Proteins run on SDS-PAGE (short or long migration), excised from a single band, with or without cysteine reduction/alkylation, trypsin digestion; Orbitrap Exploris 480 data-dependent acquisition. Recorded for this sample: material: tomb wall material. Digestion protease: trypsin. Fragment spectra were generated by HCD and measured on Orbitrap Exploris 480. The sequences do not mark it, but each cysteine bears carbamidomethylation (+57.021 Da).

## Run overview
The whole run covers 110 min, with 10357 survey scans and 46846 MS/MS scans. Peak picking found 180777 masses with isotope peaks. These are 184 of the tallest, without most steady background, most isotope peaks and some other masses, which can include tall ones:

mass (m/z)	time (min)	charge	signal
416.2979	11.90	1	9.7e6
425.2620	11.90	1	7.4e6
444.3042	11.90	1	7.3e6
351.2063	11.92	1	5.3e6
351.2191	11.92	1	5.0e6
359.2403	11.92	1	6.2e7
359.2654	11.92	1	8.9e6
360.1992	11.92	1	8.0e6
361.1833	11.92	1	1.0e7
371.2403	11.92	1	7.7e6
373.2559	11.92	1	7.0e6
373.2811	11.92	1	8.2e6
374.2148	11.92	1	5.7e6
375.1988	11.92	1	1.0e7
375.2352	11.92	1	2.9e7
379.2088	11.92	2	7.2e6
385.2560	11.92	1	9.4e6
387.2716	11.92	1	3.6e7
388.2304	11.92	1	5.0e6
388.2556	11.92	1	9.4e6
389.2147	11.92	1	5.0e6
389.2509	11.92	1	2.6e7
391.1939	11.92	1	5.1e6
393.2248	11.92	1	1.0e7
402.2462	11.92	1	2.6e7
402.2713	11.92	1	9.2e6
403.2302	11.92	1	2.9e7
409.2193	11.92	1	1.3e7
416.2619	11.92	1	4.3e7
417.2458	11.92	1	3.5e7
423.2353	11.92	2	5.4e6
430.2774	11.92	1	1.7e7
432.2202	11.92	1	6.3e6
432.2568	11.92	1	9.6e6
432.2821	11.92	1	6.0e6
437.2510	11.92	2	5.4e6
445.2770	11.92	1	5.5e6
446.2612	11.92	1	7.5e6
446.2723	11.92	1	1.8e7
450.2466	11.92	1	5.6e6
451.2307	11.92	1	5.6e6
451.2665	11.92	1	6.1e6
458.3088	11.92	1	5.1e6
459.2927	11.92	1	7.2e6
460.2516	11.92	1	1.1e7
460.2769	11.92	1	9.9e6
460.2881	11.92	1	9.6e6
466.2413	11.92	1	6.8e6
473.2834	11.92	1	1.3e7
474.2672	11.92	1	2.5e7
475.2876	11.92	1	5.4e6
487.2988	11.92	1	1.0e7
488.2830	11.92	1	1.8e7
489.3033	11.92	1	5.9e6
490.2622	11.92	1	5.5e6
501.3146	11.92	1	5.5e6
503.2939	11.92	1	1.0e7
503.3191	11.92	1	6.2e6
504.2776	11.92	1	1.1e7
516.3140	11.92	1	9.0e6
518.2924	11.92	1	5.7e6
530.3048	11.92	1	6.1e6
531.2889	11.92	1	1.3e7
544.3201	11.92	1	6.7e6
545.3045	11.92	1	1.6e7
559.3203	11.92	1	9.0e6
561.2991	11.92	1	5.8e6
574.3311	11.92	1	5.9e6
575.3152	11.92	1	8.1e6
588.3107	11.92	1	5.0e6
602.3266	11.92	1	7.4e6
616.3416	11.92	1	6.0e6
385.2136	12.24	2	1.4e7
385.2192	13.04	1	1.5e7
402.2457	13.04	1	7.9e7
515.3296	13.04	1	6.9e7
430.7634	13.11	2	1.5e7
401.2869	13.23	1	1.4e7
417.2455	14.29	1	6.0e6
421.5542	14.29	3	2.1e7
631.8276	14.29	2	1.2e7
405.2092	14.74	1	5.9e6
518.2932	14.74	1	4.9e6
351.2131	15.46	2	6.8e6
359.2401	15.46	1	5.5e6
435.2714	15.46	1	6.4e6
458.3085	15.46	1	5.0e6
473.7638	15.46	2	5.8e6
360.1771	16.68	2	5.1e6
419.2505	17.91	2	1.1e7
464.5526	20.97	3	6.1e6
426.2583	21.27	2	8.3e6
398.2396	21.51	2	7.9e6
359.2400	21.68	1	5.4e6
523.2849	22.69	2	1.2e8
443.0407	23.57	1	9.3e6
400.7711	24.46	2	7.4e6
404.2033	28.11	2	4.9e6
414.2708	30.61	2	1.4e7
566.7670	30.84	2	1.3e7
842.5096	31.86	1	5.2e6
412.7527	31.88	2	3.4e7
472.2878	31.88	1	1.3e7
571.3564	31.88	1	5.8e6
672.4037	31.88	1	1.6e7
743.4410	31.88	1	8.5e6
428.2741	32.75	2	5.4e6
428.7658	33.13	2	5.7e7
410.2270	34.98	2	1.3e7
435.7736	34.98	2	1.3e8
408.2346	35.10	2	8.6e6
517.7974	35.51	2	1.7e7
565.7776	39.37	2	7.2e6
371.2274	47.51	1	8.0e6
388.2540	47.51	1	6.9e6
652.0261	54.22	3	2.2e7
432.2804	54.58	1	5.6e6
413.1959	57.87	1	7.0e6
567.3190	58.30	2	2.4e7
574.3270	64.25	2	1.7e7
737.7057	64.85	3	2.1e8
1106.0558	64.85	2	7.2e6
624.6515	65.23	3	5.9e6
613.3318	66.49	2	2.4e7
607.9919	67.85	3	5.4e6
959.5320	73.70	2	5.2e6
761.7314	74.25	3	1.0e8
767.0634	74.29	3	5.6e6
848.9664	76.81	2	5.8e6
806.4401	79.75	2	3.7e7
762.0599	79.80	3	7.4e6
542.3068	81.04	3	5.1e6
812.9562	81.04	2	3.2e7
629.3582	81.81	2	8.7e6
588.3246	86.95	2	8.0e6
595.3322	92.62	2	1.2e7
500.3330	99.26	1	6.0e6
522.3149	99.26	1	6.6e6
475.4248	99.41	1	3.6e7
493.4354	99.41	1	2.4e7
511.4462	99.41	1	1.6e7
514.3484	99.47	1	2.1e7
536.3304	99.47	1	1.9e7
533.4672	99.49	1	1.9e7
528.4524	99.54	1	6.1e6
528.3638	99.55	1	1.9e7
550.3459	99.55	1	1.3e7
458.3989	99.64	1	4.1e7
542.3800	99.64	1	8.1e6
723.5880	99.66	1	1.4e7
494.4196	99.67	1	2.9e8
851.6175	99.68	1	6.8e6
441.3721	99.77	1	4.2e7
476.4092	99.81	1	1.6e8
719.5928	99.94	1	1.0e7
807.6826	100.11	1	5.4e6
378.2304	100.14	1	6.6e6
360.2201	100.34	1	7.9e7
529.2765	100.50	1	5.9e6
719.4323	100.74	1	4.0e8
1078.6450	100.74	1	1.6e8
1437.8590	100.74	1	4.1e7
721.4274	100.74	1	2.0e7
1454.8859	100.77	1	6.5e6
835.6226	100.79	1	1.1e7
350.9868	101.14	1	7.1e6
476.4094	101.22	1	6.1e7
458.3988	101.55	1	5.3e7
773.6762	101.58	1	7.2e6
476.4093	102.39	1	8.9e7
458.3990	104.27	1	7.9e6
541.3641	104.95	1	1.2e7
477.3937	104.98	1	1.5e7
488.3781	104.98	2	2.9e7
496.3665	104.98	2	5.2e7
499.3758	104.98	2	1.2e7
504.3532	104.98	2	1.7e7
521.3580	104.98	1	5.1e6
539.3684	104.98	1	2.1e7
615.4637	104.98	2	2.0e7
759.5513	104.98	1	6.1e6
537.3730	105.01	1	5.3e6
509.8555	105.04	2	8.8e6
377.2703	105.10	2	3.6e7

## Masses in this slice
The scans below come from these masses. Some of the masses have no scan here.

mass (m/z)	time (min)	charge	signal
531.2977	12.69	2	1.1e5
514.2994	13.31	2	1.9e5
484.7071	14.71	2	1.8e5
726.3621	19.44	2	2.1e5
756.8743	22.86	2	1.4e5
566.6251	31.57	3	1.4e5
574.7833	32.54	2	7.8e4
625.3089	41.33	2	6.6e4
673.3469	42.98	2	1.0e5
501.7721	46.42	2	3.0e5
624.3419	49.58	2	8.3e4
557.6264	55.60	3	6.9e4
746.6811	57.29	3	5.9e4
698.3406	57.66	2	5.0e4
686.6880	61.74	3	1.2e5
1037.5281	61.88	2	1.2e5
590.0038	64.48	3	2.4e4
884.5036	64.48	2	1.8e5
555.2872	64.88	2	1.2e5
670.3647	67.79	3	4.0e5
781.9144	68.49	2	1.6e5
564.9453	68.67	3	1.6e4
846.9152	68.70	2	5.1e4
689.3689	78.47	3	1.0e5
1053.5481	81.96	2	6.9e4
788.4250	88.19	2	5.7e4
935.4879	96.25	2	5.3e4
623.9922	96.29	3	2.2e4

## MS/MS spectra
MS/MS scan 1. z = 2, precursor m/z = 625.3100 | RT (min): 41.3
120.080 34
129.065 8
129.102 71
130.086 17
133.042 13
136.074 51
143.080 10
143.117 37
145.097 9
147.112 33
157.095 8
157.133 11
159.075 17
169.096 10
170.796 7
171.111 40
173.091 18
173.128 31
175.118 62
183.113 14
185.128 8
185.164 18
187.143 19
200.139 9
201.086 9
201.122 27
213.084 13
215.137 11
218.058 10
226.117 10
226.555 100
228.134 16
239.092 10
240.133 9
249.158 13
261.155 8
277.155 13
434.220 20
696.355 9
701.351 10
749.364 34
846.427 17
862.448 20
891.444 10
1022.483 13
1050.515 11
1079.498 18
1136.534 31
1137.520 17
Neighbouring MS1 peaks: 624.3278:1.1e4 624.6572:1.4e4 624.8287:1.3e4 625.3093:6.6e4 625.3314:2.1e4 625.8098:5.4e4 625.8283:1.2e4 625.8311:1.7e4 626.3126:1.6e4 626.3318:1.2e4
Peptide call: LGGCLDSLSAEK (0.99)
What each peak is:
y1-H2O	129.102
y1-NH3	130.086
imm. C(cam)	133.042
a2	143.117
y1	147.112
b2	171.111
a3	200.139
b3	228.134
y4	434.220
y7	749.364
y8	862.448
y9	1022.483
y10	1079.498

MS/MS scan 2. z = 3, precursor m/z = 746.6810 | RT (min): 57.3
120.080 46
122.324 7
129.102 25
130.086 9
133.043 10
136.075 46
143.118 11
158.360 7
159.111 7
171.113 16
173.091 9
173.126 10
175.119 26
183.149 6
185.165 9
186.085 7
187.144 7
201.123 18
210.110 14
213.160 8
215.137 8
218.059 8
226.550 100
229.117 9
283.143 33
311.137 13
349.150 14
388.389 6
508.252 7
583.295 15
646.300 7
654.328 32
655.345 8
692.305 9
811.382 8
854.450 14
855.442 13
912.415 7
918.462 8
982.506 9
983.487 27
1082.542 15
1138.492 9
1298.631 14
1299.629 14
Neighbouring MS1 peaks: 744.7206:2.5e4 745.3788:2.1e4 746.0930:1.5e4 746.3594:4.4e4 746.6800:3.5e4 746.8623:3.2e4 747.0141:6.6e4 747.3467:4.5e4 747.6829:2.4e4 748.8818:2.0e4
Peptide call: FYAGCQNVDTVESIAAEHAR (0.65) or FYAGCQNVDTVESLAAEHAR (0.25)
I/L variants: identical fragment masses.
What each peak is, taking the likeliest candidate:
imm. F	120.080
imm. C(cam)	133.043
imm. Y	136.075
y1	175.119
a2	283.143
b2	311.137
y5	583.295
y6	654.328
y8	854.450
y9	983.487
y10	1082.542
y12	1298.631
y12 isotope	1299.629

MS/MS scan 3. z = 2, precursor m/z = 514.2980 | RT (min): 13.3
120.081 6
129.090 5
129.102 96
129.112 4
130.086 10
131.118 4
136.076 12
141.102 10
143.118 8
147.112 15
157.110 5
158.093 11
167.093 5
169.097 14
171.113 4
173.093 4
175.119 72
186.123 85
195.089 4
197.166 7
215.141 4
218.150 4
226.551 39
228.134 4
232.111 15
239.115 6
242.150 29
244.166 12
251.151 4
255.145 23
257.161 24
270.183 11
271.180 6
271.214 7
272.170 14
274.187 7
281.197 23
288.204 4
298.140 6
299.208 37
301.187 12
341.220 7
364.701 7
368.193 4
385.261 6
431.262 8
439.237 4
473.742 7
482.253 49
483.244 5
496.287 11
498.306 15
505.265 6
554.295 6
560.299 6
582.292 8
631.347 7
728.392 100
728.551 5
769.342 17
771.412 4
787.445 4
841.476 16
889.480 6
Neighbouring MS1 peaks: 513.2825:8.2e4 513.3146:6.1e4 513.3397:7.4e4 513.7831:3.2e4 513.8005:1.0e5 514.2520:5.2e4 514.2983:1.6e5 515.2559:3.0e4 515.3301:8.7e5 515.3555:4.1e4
Peptide call: GKIPAEQGVK selected as M+1 (0.90)
What each peak is:
y1-H2O	129.102
y1-NH3	130.086
y1	147.112
b2-NH3	169.097
b2	186.123
a3	271.214
b3-H2O	281.197
int(PAE)	298.140
b3	299.208
y7 2+	364.701
y4	431.262
y5	560.299
y6	631.347
y7	728.392
y8	841.476

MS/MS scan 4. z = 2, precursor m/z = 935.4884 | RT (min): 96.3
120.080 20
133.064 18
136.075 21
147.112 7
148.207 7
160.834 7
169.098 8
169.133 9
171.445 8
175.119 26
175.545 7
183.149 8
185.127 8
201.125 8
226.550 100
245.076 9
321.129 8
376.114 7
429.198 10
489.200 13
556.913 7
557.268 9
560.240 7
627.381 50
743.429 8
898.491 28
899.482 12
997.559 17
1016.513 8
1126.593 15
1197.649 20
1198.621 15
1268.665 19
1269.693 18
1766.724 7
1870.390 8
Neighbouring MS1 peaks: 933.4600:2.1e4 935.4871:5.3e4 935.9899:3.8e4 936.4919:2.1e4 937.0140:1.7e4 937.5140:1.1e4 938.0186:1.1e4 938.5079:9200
Peptide call: LMDELAAEVGVDPLEIR (0.99)
What each peak is:
y1	175.119
int(MDE)	376.114
int(DELA)	429.198
b4	489.200
y5	627.381
y8	898.491
y9	997.559
y10	1126.593
y11	1197.649
y12	1268.665

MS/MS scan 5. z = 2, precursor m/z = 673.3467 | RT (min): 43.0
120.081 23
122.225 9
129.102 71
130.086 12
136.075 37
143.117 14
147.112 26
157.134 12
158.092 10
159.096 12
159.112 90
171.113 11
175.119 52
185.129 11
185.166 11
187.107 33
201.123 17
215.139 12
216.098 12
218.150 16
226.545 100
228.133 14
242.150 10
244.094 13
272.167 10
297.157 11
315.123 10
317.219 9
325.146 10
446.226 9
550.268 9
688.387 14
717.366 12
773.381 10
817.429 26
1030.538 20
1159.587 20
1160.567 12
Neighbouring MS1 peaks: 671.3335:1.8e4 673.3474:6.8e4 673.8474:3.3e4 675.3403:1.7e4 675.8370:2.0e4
Peptide call: SVEGGVEIEEVAK (0.99)
What each peak is:
y1-H2O	129.102
y1-NH3	130.086
y1	147.112
a2	159.112
b2	187.107
y2-NH3	201.123
y2	218.150
int(EGG)	244.094
y3	317.219
y6	688.387
y7	817.429
y10	1030.538
y11	1159.587

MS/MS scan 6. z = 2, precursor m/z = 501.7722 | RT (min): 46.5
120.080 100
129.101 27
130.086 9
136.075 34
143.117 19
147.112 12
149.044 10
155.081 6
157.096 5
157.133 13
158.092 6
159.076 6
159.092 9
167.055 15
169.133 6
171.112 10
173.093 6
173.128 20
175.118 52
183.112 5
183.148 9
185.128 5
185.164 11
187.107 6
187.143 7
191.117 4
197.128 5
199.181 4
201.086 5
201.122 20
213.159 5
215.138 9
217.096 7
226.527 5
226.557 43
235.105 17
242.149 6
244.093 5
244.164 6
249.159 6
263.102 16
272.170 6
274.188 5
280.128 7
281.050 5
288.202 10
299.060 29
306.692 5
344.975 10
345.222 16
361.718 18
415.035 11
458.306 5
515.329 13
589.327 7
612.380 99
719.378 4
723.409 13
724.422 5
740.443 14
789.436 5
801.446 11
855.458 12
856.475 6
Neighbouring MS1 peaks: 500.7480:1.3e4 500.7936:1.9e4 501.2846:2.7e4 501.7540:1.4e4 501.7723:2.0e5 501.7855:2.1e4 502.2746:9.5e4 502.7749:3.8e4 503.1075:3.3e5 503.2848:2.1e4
Peptide call: FDQPGLGLR (0.99)
What each peak is:
imm. F	120.080
int(GL-CO)	143.117
int(PG)	155.081
y1-NH3	158.092
int(GL)	171.112
y1	175.118
a2	235.105
int(DQ)	244.093
b2	263.102
y2	288.202
y6 2+	306.692
y3	345.222
y4	458.306
y5	515.329
y6	612.380
y7-NH3	723.409
y7	740.443
y8	855.458

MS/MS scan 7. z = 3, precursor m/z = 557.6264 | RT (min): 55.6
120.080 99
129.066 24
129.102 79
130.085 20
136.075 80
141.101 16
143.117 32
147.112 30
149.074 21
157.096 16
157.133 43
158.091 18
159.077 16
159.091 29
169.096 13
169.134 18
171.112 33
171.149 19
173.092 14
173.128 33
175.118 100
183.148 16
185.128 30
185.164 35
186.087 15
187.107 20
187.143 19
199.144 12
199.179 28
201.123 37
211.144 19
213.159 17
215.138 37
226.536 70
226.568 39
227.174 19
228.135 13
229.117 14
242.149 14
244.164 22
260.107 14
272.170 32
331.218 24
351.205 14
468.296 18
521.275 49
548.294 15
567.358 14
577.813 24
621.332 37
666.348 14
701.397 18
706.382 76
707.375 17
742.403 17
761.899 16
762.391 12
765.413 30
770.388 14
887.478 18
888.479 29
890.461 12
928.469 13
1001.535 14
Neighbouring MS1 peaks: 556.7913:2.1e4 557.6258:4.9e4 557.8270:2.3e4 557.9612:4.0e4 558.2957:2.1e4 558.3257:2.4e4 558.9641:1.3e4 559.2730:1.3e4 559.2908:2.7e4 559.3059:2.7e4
Peptide call: MQGLSLGPADLAADRR (0.99)
What each peak is:
y1-NH3	158.091
y1	175.118
b2	260.107
y2	331.218
y6 2+	351.205
y10 2+	521.275
y11 2+	577.813
y12 2+	621.332
y6	701.397
y14 2+	706.382
y15-NH3 2+	761.899
y8	887.478

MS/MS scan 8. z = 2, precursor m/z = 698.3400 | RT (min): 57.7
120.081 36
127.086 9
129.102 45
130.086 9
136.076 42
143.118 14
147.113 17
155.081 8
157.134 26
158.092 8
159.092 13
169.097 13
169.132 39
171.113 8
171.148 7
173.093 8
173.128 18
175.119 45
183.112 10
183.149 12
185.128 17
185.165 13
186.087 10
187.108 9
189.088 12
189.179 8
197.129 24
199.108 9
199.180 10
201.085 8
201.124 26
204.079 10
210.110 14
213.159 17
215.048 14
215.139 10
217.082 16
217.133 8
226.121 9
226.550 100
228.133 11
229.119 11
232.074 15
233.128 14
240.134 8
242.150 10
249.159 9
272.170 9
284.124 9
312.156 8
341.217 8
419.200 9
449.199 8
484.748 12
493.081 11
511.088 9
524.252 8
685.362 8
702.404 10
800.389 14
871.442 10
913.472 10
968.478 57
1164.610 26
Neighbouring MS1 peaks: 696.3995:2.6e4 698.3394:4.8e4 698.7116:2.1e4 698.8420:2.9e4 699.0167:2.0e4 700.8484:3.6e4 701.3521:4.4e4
Peptide call: ACPVPADFTYVR (0.99)
What each peak is:
imm. F	120.081
imm. Y	136.076
y1-NH3	158.092
y1	175.119
a2	204.079
b2	232.074
int(PAD)	284.124
y8 2+	484.748
y5	685.362
y6	800.389
y7	871.442
y8	968.478
y10	1164.610

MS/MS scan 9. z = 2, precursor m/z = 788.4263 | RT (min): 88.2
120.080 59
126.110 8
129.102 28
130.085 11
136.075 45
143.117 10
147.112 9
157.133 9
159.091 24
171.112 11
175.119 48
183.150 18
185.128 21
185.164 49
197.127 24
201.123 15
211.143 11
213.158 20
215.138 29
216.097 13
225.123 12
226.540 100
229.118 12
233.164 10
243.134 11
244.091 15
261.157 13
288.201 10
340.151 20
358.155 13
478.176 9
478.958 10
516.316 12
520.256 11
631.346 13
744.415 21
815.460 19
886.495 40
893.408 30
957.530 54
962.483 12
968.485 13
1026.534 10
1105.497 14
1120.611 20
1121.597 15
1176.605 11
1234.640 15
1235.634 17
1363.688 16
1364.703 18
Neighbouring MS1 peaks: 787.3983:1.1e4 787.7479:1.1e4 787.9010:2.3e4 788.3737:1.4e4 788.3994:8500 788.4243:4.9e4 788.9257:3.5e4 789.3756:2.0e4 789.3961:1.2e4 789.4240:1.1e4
Peptide call: LVENYAAALDEVLR (0.99)
What each peak is:
imm. Y	136.075
y1	175.119
a2	185.164
b2	213.158
y2	288.201
y4	516.316
y5	631.346
y6	744.415
y7	815.460
y8	886.495
y9	957.530
y10	1120.611
y11	1234.640
y11 isotope	1235.634
y12	1363.688
y12 isotope	1364.703

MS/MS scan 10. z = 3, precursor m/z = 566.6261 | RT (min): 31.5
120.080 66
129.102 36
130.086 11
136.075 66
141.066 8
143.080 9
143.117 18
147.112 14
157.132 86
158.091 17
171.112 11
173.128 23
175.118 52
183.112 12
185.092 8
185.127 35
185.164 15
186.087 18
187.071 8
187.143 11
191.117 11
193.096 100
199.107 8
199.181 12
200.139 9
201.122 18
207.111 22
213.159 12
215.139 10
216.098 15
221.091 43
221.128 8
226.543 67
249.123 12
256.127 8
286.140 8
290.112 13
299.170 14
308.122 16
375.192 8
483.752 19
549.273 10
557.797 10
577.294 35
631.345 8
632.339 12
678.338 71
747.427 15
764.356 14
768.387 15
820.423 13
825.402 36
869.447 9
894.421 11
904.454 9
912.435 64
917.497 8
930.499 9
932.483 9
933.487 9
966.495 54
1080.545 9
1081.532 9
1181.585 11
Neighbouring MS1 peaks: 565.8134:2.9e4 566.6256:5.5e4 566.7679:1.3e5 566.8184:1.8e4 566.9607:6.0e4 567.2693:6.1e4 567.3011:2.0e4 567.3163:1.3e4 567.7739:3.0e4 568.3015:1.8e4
Peptide call: AINAFTNPSTNSYK(me)R (0.70)
What each peak is:
imm. F	120.080
imm. Y	136.075
a2	157.132
y1-NH3	158.091
y1	175.118
b2	185.127
int(PST)	286.140
b3	299.170
y8 2+	483.752
y7	869.447
y8	966.495
y9	1080.545
y10	1181.585

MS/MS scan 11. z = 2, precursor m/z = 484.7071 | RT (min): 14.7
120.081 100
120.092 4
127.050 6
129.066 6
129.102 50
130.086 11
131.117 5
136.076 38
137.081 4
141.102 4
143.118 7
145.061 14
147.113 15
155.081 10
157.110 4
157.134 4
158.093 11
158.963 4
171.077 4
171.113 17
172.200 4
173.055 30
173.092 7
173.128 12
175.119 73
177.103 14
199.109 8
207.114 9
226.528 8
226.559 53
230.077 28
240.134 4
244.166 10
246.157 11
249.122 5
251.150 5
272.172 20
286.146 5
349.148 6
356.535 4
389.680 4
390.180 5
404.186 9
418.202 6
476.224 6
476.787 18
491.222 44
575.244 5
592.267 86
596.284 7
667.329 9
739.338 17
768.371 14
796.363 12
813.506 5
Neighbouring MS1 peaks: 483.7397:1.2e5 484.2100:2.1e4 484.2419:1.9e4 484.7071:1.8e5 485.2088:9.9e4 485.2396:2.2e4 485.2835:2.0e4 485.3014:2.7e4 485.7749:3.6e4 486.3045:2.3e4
Peptide call: DGGFTSNDR (0.99)
What each peak is:
imm. F	120.081
a2	145.061
y1-H2O	157.110
y1-NH3	158.093
b2	173.055
y1	175.119
b3	230.077
int(FT)	249.122
y7-H2O 2+	389.680
y3	404.186
y4	491.222
y5-NH3	575.244
y5	592.267
y6	739.338
y7	796.363

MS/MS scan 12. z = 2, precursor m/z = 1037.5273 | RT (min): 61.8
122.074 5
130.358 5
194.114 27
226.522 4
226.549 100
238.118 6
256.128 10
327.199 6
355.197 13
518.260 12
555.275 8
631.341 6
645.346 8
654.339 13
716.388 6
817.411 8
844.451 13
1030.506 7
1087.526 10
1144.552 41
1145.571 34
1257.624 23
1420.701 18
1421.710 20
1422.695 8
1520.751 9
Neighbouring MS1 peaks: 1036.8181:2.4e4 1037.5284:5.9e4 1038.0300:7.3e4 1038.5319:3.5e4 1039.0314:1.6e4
Peptide call: LGEPSAVYIGGADGAAGAAEAVK (0.90)
What each peak is:
int(PSA-H2O)	238.118
int(PSA)	256.128
int(PSAV)	355.197
int(PSAVY)	518.260
b6	555.275
int(PSAVYI)	631.341
y7	645.346
b7	654.339
y8	716.388
b8	817.411
y10	844.451
y12	1030.506
y13	1087.526
y14	1144.552
y15	1257.624
y16	1420.701
y16 isotope	1421.710

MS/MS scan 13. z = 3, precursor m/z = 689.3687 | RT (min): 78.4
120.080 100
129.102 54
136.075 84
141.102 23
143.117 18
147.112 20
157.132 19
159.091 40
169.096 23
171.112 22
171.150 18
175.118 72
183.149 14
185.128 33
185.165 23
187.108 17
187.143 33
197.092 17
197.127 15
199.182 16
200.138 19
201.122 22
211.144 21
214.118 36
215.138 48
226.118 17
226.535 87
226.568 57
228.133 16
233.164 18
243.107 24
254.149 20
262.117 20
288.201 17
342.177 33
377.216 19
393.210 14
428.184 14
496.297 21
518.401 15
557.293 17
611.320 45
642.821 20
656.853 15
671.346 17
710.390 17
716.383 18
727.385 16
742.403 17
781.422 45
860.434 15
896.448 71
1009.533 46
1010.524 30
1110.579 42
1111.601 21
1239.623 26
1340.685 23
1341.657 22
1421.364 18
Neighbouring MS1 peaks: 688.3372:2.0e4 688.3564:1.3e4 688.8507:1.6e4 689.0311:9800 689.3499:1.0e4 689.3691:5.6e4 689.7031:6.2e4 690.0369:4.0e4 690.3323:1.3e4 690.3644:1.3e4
Peptide call: VNQIGTLTETLDAVN(deam)LAHR (0.99)
What each peak is:
y1	175.118
b2-NH3	197.092
b2	214.118
b3	342.177
y4	496.297
y5	611.320
y6	710.390
y13 2+	727.385
y7	781.422
y8	896.448
y9	1009.533
y10	1110.579
y11	1239.623
y12	1340.685

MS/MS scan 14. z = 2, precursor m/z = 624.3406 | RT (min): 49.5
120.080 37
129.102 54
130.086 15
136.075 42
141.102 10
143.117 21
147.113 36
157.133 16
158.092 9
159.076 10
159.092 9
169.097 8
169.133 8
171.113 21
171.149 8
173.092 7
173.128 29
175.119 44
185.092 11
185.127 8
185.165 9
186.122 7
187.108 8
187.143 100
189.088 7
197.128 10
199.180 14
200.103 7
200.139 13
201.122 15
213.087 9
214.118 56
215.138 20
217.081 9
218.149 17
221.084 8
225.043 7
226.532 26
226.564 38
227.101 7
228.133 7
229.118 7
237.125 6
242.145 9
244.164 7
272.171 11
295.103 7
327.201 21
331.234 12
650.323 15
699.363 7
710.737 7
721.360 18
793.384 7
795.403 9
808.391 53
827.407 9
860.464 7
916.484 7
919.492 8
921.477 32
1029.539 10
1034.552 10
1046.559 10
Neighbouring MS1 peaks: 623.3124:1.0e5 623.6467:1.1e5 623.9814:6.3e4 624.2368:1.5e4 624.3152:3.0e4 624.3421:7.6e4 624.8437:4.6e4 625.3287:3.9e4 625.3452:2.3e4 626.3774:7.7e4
Peptide call: VNLISAGPYASR (0.95)
What each peak is:
imm. Y	136.075
y1-NH3	158.092
y1	175.119
a2	186.122
b2	214.118
b3	327.201
y6	650.323
y7	721.360
y8	808.391
y9	921.477
y10	1034.552

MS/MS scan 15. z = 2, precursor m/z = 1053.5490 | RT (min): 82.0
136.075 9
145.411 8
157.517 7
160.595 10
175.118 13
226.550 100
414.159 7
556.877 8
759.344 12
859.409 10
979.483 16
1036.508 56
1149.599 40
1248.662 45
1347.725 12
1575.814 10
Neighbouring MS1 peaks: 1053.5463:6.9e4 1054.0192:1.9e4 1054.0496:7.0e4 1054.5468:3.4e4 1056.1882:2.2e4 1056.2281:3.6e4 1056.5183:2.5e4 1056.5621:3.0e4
Peptide call: TDTNVDLVVLGGGSGGYAAALR (0.90)
What each peak is:
imm. Y	136.075
y1	175.118
b4-H2O	414.159
b7	759.344
y11	979.483
y12	1036.508
y13	1149.599
y14	1248.662
y15	1347.725
y17	1575.814

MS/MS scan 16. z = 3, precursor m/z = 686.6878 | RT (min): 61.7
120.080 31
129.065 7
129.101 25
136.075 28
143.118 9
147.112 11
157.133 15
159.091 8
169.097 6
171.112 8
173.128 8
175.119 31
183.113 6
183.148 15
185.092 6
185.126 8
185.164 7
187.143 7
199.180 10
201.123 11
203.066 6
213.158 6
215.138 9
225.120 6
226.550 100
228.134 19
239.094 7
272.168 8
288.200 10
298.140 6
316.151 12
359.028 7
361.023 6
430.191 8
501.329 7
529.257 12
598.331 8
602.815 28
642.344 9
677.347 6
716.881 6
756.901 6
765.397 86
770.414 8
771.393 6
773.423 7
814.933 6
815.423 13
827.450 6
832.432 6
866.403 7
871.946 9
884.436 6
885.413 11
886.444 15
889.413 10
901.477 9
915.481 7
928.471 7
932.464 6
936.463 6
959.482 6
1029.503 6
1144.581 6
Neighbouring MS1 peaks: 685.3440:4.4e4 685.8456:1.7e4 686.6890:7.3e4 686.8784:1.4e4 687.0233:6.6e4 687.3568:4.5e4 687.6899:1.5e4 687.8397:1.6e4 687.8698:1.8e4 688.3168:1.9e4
Peptide call: SDLNVPLDGTTITDDGRIR (0.99)
What each peak is:
y1	175.119
b2	203.066
y2	288.200
b3-H2O	298.140
b3	316.151
b4	430.191
y4	501.329
b5	529.257
y5-H2O	598.331
y11 2+	602.815
y13 2+	716.881
y14-NH3 2+	756.901
y14 2+	765.397
y15 2+	814.933
y7	832.432
y16 2+	871.946
y8-NH3	928.471

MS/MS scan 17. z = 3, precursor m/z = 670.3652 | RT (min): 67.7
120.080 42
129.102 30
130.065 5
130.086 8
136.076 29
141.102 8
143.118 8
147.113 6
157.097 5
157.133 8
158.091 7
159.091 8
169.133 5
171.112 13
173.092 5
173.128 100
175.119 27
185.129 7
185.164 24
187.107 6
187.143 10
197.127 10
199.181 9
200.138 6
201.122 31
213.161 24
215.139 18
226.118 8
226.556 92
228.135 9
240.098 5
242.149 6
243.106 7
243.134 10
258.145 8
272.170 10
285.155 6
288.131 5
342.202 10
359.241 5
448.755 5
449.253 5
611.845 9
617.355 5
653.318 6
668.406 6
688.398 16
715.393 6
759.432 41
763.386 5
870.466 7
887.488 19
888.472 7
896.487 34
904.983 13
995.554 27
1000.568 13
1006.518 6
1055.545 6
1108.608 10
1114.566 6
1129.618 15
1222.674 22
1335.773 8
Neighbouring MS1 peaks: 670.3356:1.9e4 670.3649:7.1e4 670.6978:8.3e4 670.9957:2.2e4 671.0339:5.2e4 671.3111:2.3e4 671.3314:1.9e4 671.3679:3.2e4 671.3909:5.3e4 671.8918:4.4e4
Peptide call: SLGSSNQINIVHATVEALR (0.99)
What each peak is:
y1-NH3	158.091
a2	173.128
y1	175.119
b2	201.122
b3	258.145
y3	359.241
y8 2+	448.755
y8 2+ isotope	449.253
y11 2+	611.845
y6	688.398
y7	759.432
y8	896.487
y17 2+	904.983
y9	995.554
y11	1222.674
y12	1335.773

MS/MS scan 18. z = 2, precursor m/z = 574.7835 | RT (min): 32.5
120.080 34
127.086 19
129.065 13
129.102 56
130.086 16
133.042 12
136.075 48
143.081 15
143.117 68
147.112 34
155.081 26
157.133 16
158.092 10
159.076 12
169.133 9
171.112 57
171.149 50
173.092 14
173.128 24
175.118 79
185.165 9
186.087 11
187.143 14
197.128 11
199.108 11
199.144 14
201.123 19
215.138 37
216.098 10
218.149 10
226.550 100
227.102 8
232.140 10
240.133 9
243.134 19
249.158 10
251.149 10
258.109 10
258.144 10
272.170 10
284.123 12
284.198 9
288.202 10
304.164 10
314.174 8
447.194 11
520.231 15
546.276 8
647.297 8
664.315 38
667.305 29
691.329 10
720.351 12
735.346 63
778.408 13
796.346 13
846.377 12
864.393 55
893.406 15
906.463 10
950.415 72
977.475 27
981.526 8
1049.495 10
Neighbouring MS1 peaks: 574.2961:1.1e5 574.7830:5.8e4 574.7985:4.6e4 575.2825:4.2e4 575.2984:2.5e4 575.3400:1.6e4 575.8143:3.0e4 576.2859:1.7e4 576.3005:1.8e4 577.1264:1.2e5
Peptide call: VVGPEFSEER (0.99)
What each peak is:
imm. F	120.080
y1-NH3	158.092
a2	171.149
y1	175.118
b2	199.144
int(GPE)	284.123
y2	304.164
y4	520.231
y5	667.305
y6	796.346
y7	893.406
y8	950.415
y9	1049.495

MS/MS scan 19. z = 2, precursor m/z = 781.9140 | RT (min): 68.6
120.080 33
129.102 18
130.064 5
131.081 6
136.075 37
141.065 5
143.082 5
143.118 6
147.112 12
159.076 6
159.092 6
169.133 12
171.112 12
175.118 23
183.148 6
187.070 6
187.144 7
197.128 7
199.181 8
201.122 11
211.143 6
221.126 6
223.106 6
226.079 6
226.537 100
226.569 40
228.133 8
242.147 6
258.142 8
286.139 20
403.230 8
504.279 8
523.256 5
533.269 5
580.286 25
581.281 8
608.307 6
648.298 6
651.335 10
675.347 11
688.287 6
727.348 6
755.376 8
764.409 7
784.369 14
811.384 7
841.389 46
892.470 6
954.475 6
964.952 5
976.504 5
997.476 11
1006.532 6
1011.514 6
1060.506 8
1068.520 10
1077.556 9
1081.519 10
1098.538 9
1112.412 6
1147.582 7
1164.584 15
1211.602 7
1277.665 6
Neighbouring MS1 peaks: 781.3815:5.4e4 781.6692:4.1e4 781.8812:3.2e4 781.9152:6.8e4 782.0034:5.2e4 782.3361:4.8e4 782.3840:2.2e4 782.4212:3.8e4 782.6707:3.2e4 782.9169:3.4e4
Peptide call: GDLLSANGAIFTAQGK (0.99)
What each peak is:
imm. F	120.080
y1-H2O	129.102
y1	147.112
a3	258.142
b3	286.139
y4	403.230
y5	504.279
y6	651.335
y10	1006.532
y11	1077.556
y12-NH3	1147.582
y12	1164.584
y13	1277.665

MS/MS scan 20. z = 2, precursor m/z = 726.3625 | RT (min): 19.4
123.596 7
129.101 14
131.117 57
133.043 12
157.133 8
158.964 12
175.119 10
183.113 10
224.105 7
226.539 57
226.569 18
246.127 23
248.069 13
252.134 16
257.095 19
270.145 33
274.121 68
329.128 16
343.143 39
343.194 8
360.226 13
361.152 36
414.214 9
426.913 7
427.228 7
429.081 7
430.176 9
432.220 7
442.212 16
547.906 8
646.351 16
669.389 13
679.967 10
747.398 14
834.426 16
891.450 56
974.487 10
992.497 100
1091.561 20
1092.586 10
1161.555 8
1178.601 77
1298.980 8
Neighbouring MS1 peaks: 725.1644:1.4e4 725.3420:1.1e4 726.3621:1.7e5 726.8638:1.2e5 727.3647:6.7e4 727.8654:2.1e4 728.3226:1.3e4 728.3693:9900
Peptide call: LCSVTGSTSAQNVK (0.99)
What each peak is:
y1-H2O	129.101
imm. C(cam)	133.043
a2	246.127
int(CS)	248.069
b2	274.121
b3-H2O	343.143
y3-NH3	343.194
y3	360.226
b3	361.152
b4-H2O	442.212
y6	646.351
y7	747.398
y8	834.426
y9	891.450
y10-H2O	974.487
y10	992.497
y11	1091.561
y12-NH3	1161.555
y12	1178.601

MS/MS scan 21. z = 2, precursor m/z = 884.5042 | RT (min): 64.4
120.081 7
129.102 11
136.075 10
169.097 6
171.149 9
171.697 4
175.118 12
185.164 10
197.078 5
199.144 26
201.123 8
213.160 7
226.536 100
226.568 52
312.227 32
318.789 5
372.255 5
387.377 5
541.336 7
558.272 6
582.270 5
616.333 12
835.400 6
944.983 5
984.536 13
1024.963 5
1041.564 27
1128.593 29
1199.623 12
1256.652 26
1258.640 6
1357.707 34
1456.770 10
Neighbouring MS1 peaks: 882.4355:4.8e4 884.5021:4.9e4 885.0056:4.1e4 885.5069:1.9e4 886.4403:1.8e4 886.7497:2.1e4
Peptide call: VVIVTGASGPTGIGIEAAR (0.99)
What each peak is:
a2	171.149
y1	175.118
int(VI-CO)	185.164
b2	199.144
int(VT)	201.123
int(VI)	213.160
b3	312.227
y6	616.333
y10	984.536
y11	1041.564
y12	1128.593
y13	1199.623
y14	1256.652
y15	1357.707
y16	1456.770

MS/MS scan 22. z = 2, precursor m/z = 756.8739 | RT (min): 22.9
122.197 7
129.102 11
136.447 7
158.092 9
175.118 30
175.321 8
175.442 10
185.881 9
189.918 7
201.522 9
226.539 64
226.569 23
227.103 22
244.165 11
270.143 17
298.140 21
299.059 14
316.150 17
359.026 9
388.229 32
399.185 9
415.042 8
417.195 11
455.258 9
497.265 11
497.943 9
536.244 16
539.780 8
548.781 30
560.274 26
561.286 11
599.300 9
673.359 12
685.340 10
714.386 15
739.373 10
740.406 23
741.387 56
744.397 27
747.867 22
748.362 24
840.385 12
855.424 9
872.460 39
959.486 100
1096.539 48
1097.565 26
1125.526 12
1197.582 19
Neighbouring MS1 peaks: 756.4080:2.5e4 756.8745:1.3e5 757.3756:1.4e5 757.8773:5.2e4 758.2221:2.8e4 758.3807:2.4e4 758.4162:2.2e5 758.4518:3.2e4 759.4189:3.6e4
Peptide call: (ac)-TTATHSQALGDAAAR (0.99)
What each peak is:
y1-NH3	158.092
y1	175.118
b2-H2O	227.103
b3-H2O	298.140
b3	316.150
y4	388.229
b4-H2O	399.185
b4	417.195
b5-H2O	536.244
y11-H2O 2+	539.780
y11 2+	548.781
y6	560.274
y12 2+	599.300
y7	673.359
y14 2+	685.340
y8	744.397
parent-H2O 2+	747.867
parent-NH3 2+	748.362
b8	840.385
y9-NH3	855.424
y9	872.460
y10	959.486
y11	1096.539
b11	1125.526
y12	1197.582

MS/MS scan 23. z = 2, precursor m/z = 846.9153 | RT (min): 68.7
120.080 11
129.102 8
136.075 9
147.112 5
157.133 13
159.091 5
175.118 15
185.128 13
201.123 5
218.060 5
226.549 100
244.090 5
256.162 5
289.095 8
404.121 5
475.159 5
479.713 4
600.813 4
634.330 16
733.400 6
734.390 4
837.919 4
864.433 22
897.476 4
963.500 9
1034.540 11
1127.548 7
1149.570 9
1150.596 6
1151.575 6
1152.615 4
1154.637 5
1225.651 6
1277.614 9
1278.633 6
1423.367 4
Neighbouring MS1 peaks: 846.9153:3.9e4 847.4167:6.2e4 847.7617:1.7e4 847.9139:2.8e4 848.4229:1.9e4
Peptide call: AIACGADAVMVGSPFAR (0.99)
What each peak is:
imm. F	120.080
a2	157.133
y1	175.118
b2	185.128
int(GAD)	244.090
b3	256.162
int(ACG)	289.095
int(CGAD)	404.121
y6	634.330
y7	733.400
parent-H2O 2+	837.919
y8	864.433
y9	963.500
y10	1034.540
y11	1149.570
y13	1277.614

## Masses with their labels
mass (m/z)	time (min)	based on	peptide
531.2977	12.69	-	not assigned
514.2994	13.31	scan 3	GKIPAEQGVK selected as M+1
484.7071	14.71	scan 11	DGGFTSNDR
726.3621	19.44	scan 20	LCSVTGSTSAQNVK
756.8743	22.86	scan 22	(ac)-TTATHSQALGDAAAR
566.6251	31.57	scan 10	AINAFTNPSTNSYK(me)R (uncertain)
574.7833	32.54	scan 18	VVGPEFSEER
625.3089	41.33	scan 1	LGGCLDSLSAEK
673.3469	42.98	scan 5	SVEGGVEIEEVAK
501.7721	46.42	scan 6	FDQPGLGLR
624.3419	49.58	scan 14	VNLISAGPYASR
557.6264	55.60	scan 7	MQGLSLGPADLAADRR
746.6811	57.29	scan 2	FYAGCQNVDTVESIAAEHAR (I or L uncertain)
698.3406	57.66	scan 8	ACPVPADFTYVR
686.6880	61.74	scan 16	SDLNVPLDGTTITDDGRIR
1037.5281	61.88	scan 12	LGEPSAVYIGGADGAAGAAEAVK
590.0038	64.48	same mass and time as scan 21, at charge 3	VVIVTGASGPTGIGIEAAR
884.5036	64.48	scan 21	VVIVTGASGPTGIGIEAAR
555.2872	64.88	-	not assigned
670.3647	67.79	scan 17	SLGSSNQINIVHATVEALR
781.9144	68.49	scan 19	GDLLSANGAIFTAQGK
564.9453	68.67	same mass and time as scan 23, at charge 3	AIACGADAVMVGSPFAR
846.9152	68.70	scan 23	AIACGADAVMVGSPFAR
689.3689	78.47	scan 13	VNQIGTLTETLDAVN(deam)LAHR
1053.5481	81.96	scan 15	TDTNVDLVVLGGGSGGYAAALR
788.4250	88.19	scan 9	LVENYAAALDEVLR
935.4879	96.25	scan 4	LMDELAAEVGVDPLEIR
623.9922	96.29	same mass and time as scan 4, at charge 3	LMDELAAEVGVDPLEIR